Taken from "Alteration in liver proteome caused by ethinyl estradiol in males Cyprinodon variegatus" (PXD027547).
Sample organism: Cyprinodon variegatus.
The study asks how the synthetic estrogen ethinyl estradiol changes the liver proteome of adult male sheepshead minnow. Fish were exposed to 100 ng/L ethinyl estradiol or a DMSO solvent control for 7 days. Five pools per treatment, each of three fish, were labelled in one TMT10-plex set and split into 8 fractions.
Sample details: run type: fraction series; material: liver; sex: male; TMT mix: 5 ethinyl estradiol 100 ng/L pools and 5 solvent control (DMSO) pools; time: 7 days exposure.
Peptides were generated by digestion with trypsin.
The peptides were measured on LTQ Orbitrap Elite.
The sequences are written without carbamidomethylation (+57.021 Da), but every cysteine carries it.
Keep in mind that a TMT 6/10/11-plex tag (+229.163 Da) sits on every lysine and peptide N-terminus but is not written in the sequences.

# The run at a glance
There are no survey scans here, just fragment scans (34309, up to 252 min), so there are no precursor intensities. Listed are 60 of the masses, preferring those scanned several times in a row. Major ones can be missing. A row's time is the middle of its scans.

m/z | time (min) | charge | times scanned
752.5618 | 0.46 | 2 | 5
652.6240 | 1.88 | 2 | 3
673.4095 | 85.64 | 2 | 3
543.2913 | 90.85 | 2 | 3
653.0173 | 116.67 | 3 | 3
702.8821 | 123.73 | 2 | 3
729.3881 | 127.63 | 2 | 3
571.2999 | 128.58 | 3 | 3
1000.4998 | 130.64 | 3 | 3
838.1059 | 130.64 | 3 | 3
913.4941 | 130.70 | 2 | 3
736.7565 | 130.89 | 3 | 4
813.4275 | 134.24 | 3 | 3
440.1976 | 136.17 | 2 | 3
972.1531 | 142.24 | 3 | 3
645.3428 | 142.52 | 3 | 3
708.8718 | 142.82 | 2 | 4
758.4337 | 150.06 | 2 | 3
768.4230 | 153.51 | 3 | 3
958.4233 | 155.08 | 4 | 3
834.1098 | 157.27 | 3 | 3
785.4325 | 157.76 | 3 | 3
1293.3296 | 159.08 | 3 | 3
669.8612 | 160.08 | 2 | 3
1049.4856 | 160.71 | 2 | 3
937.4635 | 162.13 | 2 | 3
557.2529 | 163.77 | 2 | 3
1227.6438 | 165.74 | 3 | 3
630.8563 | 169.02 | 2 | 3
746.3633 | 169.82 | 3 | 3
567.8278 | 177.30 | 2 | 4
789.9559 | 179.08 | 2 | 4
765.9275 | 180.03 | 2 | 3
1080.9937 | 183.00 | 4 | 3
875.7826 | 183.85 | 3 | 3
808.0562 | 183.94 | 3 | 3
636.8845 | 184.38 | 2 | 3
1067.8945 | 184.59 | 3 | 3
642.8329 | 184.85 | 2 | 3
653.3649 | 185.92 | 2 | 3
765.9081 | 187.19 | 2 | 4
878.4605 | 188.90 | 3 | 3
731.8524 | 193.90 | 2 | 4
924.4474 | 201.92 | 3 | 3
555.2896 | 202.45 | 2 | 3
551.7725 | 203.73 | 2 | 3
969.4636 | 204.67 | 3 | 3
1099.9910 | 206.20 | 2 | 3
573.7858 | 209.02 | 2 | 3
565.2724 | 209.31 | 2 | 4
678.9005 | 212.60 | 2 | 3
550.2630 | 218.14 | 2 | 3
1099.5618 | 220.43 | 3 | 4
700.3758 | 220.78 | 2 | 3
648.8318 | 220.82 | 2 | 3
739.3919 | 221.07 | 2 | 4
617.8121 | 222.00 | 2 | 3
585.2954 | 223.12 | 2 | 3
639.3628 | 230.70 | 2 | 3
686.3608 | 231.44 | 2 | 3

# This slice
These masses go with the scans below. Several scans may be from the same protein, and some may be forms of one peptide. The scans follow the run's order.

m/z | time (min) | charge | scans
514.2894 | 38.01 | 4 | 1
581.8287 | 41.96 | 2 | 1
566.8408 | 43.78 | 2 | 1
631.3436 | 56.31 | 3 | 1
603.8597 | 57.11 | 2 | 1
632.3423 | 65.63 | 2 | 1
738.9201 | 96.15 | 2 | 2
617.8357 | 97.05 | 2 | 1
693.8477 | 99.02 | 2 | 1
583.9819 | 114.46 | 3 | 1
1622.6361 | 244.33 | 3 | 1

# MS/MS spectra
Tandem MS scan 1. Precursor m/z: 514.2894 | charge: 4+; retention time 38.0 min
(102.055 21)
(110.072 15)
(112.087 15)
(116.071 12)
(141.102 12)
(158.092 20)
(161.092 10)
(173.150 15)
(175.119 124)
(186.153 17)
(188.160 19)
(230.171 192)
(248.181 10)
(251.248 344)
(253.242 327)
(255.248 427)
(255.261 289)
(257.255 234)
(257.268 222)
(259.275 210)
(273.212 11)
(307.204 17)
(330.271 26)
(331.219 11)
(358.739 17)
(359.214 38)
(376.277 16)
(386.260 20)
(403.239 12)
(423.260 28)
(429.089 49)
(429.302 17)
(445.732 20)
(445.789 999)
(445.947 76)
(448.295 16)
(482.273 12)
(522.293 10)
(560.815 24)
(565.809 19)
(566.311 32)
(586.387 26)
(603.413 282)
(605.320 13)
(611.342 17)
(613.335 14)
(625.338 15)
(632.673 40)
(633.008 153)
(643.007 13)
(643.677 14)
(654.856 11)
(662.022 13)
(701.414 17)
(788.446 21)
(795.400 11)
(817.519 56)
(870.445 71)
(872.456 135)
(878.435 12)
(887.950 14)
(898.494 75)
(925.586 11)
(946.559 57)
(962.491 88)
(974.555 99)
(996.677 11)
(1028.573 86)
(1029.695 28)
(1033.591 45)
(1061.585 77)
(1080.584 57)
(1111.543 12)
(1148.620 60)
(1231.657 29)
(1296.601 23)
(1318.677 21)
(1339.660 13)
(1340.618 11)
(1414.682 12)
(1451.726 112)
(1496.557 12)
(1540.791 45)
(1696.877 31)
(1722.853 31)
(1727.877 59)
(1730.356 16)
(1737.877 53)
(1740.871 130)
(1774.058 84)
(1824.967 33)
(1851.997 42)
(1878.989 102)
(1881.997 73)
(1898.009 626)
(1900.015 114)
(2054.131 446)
Potential peptides:
* EKEESSTSDAKR (prob. 0.99)
Source protein: ADP-ribosylation factor GTPase activating protein 3 (A0A3Q2FTC0)
Annotation: precursor+ at 2054.13 | y(3)+ at 603.41 | tag ion at 230.17 | y(1)+ at 175.12 | b(9)+ at 1451.73 | b(4)+ at 974.56 | b(5)+ at 1061.59 | b(6)+ at 1148.62 | y(8)+ at 1080.58 | a(4)+ at 946.56 | a(3)+ at 817.52 | a(5)+ at 1033.59 | b(1)+ at 359.21 | b(7)-H2O+ at 1231.66 | b(3)++ at 423.26 | y(3)-NH3+ at 586.39 | b(8)-H2O+ at 1318.68 | y(5)-NH3+ at 788.45 | imm E at 102.06 | y(1)-NH3+ at 158.09 | b(6)-H2O++ at 565.81 | b(2)++ at 358.74 | y(4)-NH3+ at 701.41 | imm R-NH3 at 112.09 | b(7)++ at 625.34 | y(9)++ at 605.32 | y(5)++ at 403.24 | a(1)+ at 331.22 | b(5)-H2O++ at 522.29

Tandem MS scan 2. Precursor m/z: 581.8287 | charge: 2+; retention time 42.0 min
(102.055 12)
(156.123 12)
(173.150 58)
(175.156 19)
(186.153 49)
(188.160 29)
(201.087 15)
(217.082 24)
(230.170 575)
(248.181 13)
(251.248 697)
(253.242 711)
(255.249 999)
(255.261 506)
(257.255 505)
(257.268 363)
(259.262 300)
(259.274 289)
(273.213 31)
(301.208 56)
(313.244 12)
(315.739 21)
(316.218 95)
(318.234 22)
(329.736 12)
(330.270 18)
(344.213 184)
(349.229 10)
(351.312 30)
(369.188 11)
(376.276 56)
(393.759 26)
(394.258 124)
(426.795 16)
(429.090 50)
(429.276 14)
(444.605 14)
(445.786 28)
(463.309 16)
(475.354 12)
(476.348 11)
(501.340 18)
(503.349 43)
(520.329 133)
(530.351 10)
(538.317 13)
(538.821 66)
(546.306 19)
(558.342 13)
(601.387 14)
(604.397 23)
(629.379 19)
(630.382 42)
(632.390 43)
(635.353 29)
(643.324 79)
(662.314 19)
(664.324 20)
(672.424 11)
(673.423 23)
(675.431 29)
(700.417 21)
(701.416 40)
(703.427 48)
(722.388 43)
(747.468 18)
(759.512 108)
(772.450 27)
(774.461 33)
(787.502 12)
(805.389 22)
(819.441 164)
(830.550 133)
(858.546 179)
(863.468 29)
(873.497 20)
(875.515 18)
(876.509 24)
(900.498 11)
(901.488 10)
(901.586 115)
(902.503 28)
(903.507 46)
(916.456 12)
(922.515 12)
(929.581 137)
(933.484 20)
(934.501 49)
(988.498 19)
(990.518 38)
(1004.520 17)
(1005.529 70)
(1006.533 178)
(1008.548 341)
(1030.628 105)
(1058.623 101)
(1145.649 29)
Potential peptides:
* NPSDGSK (prob. 0.90)
Source protein: EBNA1 binding protein 2 (A0A3Q2FGP2)
Annotation: tag ion at 230.17 | b(1)+ at 344.21 | y(6)+ at 819.44 | y(3)+ at 520.33 | a(1)+ at 316.22 | b(4)+ at 643.32 | y(1)+ at 376.28 | y(5)+ at 722.39 | y(4)+ at 635.35 | y(2)+ at 463.31

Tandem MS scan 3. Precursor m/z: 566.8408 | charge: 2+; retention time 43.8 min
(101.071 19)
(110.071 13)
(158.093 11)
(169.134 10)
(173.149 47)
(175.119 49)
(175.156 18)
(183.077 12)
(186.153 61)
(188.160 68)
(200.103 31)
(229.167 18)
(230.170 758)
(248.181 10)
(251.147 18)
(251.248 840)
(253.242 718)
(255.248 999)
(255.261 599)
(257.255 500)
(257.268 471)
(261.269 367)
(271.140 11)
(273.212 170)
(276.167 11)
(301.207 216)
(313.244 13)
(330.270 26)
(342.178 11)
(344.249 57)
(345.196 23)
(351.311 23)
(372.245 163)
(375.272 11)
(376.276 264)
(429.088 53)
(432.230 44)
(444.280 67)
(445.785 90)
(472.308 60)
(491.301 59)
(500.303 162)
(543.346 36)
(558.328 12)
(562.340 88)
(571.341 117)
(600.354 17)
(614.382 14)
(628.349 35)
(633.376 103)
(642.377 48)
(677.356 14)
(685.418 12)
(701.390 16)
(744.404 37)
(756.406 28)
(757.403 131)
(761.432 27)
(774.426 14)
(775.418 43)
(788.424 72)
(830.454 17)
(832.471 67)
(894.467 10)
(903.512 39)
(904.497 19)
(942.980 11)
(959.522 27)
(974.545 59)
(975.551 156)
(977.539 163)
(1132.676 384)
Potential peptides:
* AAQAADK (prob. 0.99)
Source protein: ADP-ribosylation factor GTPase activating protein 3 (A0A3Q2FTC0)
Annotation: tag ion at 230.17 | precursor+ at 1132.68 | y(1)+ at 376.28 | b(1)+ at 301.21 | a(1)+ at 273.21 | b(2)+ at 372.25 | b(3)+ at 500.30 | b(6)+ at 757.40 | b(4)+ at 571.34 | y(4)+ at 633.38 | y(3)+ at 562.34 | y(6)+ at 832.47 | a(3)+ at 472.31 | y(2)+ at 491.30 | a(2)+ at 344.25 | b(5)+ at 642.38 | y(5)-NH3+ at 744.40 | a(4)+ at 543.35 | y(5)+ at 761.43 | imm Q at 101.07 | a(5)+ at 614.38 | precursor-NH3++ at 558.33
Likely also present: DSPVQTTR/2 at m/z 566.81, with y(1)+ at 175.12 | y(2)+ at 276.17 | b(2)+ at 432.23 | b(4)+ at 628.35 | y(6)+ at 701.39 | b(5)+ at 756.41 | y(7)+ at 788.42

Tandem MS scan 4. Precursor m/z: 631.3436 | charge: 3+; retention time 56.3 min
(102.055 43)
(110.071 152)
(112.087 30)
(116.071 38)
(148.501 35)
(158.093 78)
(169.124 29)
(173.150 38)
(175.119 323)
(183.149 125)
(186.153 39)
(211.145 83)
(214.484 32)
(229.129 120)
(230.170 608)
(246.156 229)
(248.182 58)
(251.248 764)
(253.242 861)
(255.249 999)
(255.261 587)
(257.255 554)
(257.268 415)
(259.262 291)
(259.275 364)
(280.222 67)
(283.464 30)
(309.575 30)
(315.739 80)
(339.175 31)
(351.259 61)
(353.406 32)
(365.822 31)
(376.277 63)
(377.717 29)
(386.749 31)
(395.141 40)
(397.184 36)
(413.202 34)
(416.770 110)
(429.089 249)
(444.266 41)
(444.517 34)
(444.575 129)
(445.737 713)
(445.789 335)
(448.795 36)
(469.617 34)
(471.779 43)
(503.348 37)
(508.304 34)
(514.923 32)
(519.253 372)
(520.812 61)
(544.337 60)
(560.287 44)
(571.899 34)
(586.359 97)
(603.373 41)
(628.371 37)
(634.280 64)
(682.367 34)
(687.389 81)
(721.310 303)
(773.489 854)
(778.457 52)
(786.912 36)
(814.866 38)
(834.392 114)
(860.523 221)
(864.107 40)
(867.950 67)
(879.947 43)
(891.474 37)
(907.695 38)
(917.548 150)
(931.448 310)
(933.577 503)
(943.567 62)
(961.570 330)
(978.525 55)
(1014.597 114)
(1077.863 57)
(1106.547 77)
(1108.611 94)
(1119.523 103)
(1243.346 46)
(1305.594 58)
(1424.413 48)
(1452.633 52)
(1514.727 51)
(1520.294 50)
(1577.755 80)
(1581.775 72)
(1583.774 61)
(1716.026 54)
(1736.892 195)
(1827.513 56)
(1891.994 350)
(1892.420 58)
Potential peptides:
* KADSTPISDSGEAR (prob. 0.99)
Source protein: ADP-ribosylation factor GTPase activating protein 3 (A0A3Q2FTC0)
Annotation: b(3)+ at 773.49 | tag ion at 230.17 | a(5)+ at 933.58 | y(5)+ at 519.25 | b(5)+ at 961.57 | y(1)+ at 175.12 | y(9)+ at 931.45 | y(7)+ at 721.31 | y(2)+ at 246.16 | b(4)+ at 860.52 | y(2)-NH3+ at 229.13 | y(8)+ at 834.39 | y(11)+ at 1119.52 | b(7)++ at 586.36 | b(9)++ at 687.39 | y(1)-NH3+ at 158.09 | y(6)+ at 634.28 | b(5)-H2O+ at 943.57 | b(6)-H2O++ at 520.81 | y(13)+ at 1305.59 | imm E at 102.06 | int(PISD) at 413.20 | imm R-NH3 at 112.09

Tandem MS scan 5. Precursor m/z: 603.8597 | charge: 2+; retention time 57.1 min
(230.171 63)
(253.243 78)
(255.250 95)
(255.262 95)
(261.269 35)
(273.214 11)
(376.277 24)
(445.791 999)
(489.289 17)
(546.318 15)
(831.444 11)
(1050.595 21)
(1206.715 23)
Potential peptides:
* ASTINDK (prob. 0.40)
Source protein: Arachidonate 15-lipoxygenase B-like (A0A3Q2GQK1), if the peptide is right
Annotation: tag ion at 230.17 | y(1)+ at 376.28 | precursor+ at 1206.72 | b(3)+ at 489.29 | a(1)+ at 273.21 | b(6)+ at 831.44

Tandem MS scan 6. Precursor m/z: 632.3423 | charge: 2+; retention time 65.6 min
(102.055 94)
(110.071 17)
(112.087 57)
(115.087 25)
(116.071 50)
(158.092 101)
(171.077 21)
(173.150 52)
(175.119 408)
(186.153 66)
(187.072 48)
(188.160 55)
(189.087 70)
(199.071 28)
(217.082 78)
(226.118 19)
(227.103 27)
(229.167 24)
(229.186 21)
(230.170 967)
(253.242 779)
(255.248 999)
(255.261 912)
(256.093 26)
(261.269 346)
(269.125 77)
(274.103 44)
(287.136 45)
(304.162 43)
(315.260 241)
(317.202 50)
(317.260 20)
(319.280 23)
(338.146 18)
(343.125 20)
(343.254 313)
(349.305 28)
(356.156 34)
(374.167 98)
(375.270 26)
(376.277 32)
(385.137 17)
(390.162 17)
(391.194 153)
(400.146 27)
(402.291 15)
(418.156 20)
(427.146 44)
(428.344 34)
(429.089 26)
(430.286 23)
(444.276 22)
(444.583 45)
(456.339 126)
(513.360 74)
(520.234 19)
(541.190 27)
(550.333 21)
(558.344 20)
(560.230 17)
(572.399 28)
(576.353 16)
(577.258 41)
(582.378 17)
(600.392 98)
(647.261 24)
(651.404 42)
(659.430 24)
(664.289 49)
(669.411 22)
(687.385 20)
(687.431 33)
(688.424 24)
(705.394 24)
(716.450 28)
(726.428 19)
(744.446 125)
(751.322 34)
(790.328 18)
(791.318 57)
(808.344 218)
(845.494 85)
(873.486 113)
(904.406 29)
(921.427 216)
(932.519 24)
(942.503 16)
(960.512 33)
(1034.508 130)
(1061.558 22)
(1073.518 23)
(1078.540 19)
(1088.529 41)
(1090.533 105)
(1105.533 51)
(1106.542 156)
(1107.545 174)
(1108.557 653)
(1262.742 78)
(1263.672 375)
Potential peptides:
* LIGSSGESER (prob. 0.99)
Source protein: Arachidonate 15-lipoxygenase B-like (A0A3Q2GQK1)
Annotation: tag ion at 230.17 | y(1)+ at 175.12 | precursor+ at 1263.67 | b(1)+ at 343.25 | a(1)+ at 315.26 | y(8)+ at 808.34 | y(9)+ at 921.43 | y(3)+ at 391.19 | b(2)+ at 456.34 | b(6)+ at 744.45 | b(7)+ at 873.49 | y(1)-NH3+ at 158.09 | b(4)+ at 600.39 | y(3)-NH3+ at 374.17 | imm E at 102.06 | a(7)+ at 845.49 | b(3)+ at 513.36 | imm R-NH3 at 112.09 | y(8)-NH3+ at 791.32 | y(6)+ at 664.29 | y(2)-NH3+ at 287.14 | int(SGE) at 274.10 | y(2)+ at 304.16 | y(5)+ at 577.26 | a(2)+ at 428.34 | y(7)+ at 751.32 | b(8)+ at 960.51 | y(9)-NH3+ at 904.41 | a(4)+ at 572.40 | a(6)+ at 716.45 | int(SGE-H2O) at 256.09 | a(8)+ at 932.52 | y(6)-NH3+ at 647.26 | b(5)-H2O+ at 669.41 | y(4)+ at 520.23 | b(6)-H2O+ at 726.43 | y(8)-H2O+ at 790.33 | y(5)-NH3+ at 560.23 | b(4)-H2O+ at 582.38 | b(8)-H2O+ at 942.50

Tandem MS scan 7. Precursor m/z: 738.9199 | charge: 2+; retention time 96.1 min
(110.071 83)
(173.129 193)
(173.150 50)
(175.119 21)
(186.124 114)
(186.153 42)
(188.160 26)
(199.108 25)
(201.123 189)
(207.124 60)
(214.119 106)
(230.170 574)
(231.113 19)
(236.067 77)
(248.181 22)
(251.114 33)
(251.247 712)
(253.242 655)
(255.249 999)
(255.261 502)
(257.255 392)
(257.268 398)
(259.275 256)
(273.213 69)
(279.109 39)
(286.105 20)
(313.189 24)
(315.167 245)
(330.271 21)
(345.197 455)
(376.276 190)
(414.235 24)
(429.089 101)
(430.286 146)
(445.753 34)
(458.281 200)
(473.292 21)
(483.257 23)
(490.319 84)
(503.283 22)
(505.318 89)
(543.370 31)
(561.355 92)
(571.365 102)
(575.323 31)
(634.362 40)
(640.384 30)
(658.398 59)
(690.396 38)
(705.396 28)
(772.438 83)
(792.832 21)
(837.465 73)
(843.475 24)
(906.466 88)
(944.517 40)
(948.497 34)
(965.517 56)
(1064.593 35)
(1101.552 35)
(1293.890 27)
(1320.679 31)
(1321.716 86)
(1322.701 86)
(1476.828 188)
Potential peptides:
* DILSNAEEK (prob. 0.99)
Source protein: EBNA1 binding protein 2 (A0A3Q2FGP2)
Annotation: tag ion at 230.17 | b(1)+ at 345.20 | b(2)+ at 458.28 | y(1)+ at 376.28 | precursor+ at 1476.83 | a(2)+ at 430.29 | b(3)+ at 571.37 | y(2)+ at 505.32 | y(6)+ at 906.47 | b(5)+ at 772.44 | b(4)+ at 658.40 | y(3)+ at 634.36 | b(8)+ at 1101.55 | a(3)+ at 543.37 | b(4)-H2O+ at 640.38 | y(4)+ at 705.40 | b(6)+ at 843.48

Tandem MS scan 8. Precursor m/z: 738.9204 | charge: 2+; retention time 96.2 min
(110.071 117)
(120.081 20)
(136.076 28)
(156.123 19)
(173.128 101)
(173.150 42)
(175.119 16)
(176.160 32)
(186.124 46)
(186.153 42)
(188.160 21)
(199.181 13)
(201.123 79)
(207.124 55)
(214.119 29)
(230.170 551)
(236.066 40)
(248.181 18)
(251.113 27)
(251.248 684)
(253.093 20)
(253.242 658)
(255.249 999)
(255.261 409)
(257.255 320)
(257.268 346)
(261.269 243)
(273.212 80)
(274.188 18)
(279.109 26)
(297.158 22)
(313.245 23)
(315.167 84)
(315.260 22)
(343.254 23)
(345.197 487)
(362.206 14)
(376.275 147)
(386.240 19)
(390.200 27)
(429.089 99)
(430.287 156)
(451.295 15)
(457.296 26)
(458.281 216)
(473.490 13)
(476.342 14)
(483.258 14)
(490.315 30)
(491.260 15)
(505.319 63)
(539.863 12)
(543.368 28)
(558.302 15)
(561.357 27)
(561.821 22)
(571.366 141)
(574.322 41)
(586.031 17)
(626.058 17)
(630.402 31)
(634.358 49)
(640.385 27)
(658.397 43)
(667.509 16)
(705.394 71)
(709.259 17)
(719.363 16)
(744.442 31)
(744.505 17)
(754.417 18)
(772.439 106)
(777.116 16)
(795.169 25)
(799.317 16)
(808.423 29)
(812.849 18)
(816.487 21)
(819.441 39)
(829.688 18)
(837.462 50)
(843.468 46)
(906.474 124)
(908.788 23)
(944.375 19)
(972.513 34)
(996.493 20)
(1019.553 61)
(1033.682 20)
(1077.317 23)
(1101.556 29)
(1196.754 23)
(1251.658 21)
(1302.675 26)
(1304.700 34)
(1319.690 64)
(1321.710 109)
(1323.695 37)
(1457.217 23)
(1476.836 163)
Same precursor as scan 7 and at about the same time. Recurring here: that scan's b(5)+, b(6)+, b(8)+, y(1)+, y(2)+, y(3)+, y(4)+ and y(6)+.
Potential peptides:
* DILSNAEEK (prob. 0.99)
Source protein: EBNA1 binding protein 2 (A0A3Q2FGP2)
Annotation: tag ion at 230.17 | b(1)+ at 345.20 | b(2)+ at 458.28 | precursor+ at 1476.84 | a(2)+ at 430.29 | y(1)+ at 376.28 | b(3)+ at 571.37 | y(6)+ at 906.47 | b(5)+ at 772.44 | int(LSN) at 315.17 | y(4)+ at 705.39 | y(2)+ at 505.32 | y(7)+ at 1019.55 | y(3)+ at 634.36 | b(6)+ at 843.47 | b(4)+ at 658.40 | y(5)+ at 819.44 | b(7)+ at 972.51 | a(5)+ at 744.44 | a(4)+ at 630.40 | b(8)+ at 1101.56 | a(3)+ at 543.37 | b(4)-H2O+ at 640.39 | b(5)-H2O+ at 754.42 | y(8)-NH3++ at 558.30

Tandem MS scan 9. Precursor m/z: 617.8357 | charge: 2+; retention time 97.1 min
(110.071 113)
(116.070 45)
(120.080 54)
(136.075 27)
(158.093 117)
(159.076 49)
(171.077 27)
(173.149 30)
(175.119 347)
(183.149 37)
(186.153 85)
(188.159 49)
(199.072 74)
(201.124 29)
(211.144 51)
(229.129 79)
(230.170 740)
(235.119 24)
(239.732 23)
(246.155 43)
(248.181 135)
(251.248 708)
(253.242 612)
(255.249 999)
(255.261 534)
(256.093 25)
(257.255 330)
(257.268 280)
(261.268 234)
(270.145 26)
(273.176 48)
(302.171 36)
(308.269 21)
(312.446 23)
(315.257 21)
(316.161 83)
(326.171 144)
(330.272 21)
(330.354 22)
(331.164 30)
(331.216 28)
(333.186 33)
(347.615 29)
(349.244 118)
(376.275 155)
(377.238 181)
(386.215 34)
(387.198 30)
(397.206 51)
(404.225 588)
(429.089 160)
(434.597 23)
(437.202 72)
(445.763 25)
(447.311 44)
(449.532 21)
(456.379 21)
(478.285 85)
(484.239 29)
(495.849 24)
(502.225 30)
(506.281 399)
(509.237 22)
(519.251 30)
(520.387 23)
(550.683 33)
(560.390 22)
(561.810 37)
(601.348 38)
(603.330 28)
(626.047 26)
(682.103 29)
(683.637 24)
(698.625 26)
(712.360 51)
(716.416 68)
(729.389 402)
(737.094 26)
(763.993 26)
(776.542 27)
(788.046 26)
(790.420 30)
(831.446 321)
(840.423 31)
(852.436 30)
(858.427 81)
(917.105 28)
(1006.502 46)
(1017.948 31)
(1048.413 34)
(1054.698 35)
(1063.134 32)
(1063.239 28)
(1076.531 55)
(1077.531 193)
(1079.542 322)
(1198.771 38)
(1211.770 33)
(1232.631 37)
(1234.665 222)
Potential peptides:
* FEPLDASAR (prob. 0.99)
Source protein: ATP-binding cassette, sub-family D (ALD), member 1 (A0A3Q2DM09)
Annotation: tag ion at 230.17 | y(4)+ at 404.23 | y(7)+ at 729.39 | b(2)+ at 506.28 | y(1)+ at 175.12 | b(5)+ at 831.45 | precursor+ at 1234.67 | b(1)+ at 377.24 | int(PLD) at 326.17 | a(1)+ at 349.24 | y(1)-NH3+ at 158.09 | a(2)+ at 478.29 | y(3)-NH3+ at 316.16 | y(8)+ at 858.43 | y(2)-NH3+ at 229.13 | b(4)+ at 716.42 | imm F at 120.08 | y(7)-NH3+ at 712.36 | int(PLDA) at 397.21 | y(2)+ at 246.16 | y(4)-H2O+ at 386.22 | y(3)+ at 333.19 | y(8)-H2O+ at 840.42 | y(5)+ at 519.25 | y(5)-NH3+ at 502.23 | y(4)-NH3+ at 387.20 | int(PLDAS) at 484.24 | b(3)+ at 603.33

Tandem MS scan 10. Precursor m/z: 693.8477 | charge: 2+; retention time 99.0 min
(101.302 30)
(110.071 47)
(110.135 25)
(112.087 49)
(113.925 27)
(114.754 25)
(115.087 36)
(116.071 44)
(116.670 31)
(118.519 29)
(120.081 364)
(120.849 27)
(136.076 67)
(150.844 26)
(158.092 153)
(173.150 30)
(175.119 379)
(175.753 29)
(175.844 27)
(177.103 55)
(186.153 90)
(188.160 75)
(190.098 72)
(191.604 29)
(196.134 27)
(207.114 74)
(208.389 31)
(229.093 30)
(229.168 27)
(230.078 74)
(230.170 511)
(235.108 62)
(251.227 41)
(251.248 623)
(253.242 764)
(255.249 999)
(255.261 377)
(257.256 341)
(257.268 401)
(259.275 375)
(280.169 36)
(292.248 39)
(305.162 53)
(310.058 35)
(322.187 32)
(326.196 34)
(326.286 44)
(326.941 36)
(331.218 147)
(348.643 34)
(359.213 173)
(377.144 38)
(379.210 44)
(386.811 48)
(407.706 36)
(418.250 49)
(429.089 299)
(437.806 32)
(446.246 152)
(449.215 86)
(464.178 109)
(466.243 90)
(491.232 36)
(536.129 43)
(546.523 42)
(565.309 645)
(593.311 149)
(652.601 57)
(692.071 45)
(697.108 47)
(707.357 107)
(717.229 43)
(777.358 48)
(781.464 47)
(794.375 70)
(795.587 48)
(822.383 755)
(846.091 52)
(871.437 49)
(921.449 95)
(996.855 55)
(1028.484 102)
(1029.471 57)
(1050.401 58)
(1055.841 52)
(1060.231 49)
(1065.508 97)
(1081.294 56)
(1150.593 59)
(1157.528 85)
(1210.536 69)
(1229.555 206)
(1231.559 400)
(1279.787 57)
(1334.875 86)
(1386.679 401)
Potential peptides:
* ESFNDVSGFR (prob. 0.99)
Source protein: EBNA1 binding protein 2 (A0A3Q2FGP2)
Annotation: b(5)+ at 822.38 | y(5)+ at 565.31 | tag ion at 230.17 | precursor+ at 1386.68 | y(1)+ at 175.12 | imm F at 120.08 | b(1)+ at 359.21 | y(1)-NH3+ at 158.09 | b(2)+ at 446.25 | b(3)+ at 593.31 | a(1)+ at 331.22 | int(SFND) at 464.18 | b(4)+ at 707.36 | y(9)+ at 1028.48 | b(8)+ at 1065.51 | b(6)+ at 921.45 | y(4)+ at 466.24 | y(4)-NH3+ at 449.22 | y(7)+ at 794.38 | y(2)-NH3+ at 305.16 | imm R-NH3 at 112.09 | a(2)+ at 418.25 | y(7)-NH3+ at 777.36 | y(3)+ at 379.21 | int(FND) at 377.14 | y(2)+ at 322.19

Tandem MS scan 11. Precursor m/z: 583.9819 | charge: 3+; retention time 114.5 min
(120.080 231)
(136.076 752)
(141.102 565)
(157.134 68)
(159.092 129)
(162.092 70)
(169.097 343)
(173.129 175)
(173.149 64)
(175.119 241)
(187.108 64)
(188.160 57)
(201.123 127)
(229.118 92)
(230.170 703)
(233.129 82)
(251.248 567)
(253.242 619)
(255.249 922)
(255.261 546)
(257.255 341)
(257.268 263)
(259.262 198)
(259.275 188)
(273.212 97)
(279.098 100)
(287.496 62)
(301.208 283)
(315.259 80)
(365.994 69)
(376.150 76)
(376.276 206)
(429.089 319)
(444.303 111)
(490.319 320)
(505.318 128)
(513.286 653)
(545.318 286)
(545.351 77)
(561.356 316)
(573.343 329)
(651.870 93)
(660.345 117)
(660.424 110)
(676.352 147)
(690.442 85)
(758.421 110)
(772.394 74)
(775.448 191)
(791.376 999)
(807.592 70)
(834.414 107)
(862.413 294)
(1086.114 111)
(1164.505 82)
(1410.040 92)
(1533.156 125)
Potential peptides:
* APDYDALDVANK (prob. 0.90)
Source protein: Large ribosomal subunit protein uL23 (A0A3Q2CFT6)
Annotation: b(5)+ at 791.38 | imm Y at 136.08 | tag ion at 230.17 | b(3)+ at 513.29 | y(2)+ at 490.32 | y(3)+ at 561.36 | b(6)+ at 862.41 | b(1)+ at 301.21 | y(1)+ at 376.28 | y(5)+ at 775.45 | b(4)+ at 676.35 | y(4)+ at 660.42 | y(5)-NH3+ at 758.42 | a(6)+ at 834.41 | a(1)+ at 273.21 | int(PDY) at 376.15

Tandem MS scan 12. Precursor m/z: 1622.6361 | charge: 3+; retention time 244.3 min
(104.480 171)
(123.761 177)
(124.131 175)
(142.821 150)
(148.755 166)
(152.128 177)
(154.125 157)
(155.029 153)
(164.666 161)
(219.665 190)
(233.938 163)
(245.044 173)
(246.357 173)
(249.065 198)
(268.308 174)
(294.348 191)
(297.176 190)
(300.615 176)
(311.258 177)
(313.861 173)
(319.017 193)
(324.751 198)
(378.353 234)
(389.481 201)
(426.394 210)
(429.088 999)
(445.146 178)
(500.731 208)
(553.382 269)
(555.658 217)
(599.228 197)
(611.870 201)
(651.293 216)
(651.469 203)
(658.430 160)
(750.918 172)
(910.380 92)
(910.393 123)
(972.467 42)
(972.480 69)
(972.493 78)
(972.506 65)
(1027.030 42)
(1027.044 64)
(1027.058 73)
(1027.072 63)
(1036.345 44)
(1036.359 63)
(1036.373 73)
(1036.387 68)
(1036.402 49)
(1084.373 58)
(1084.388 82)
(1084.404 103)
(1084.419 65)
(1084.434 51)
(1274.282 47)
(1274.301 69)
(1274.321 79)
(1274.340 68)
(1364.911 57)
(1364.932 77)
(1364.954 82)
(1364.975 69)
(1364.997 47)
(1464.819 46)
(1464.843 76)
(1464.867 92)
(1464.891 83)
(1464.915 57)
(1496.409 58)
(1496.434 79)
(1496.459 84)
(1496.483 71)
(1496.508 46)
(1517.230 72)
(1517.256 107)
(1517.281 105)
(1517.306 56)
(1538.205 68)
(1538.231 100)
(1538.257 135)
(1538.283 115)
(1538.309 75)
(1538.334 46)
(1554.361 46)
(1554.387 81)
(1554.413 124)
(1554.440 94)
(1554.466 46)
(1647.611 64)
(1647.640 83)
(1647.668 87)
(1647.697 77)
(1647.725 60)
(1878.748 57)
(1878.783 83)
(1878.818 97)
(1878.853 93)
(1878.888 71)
Potential peptides: unassigned

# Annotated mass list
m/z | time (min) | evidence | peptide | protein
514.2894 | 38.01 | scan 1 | EKEESSTSDAKR | ADP-ribosylation factor GTPase activating protein 3 (A0A3Q2FTC0)
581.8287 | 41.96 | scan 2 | NPSDGSK | EBNA1 binding protein 2 (A0A3Q2FGP2)
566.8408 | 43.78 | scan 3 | AAQAADK | ADP-ribosylation factor GTPase activating protein 3 (A0A3Q2FTC0)
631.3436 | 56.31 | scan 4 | KADSTPISDSGEAR | ADP-ribosylation factor GTPase activating protein 3 (A0A3Q2FTC0)
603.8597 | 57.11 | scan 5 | ASTINDK (only a guess) | Arachidonate 15-lipoxygenase B-like (A0A3Q2GQK1), if the peptide is right
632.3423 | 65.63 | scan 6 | LIGSSGESER | Arachidonate 15-lipoxygenase B-like (A0A3Q2GQK1)
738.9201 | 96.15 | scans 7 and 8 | DILSNAEEK | EBNA1 binding protein 2 (A0A3Q2FGP2)
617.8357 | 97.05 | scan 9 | FEPLDASAR | ATP-binding cassette, sub-family D (ALD), member 1 (A0A3Q2DM09)
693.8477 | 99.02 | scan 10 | ESFNDVSGFR | EBNA1 binding protein 2 (A0A3Q2FGP2)
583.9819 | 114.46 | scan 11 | APDYDALDVANK | Large ribosomal subunit protein uL23 (A0A3Q2CFT6)
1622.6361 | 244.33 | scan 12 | no label | -

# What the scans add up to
- Scans 1, 3 and 4: 3 peptides of ADP-ribosylation factor GTPase activating protein 3 (A0A3Q2FTC0). These scans cover residues 196-202, 205-216 and 366-379 of its 478 residues.
- Scans 2, 7, 8 and 10: 3 peptides of EBNA1 binding protein 2 (A0A3Q2FGP2). These scans cover residues 89-97, 232-238 and 272-281 of its 319 residues.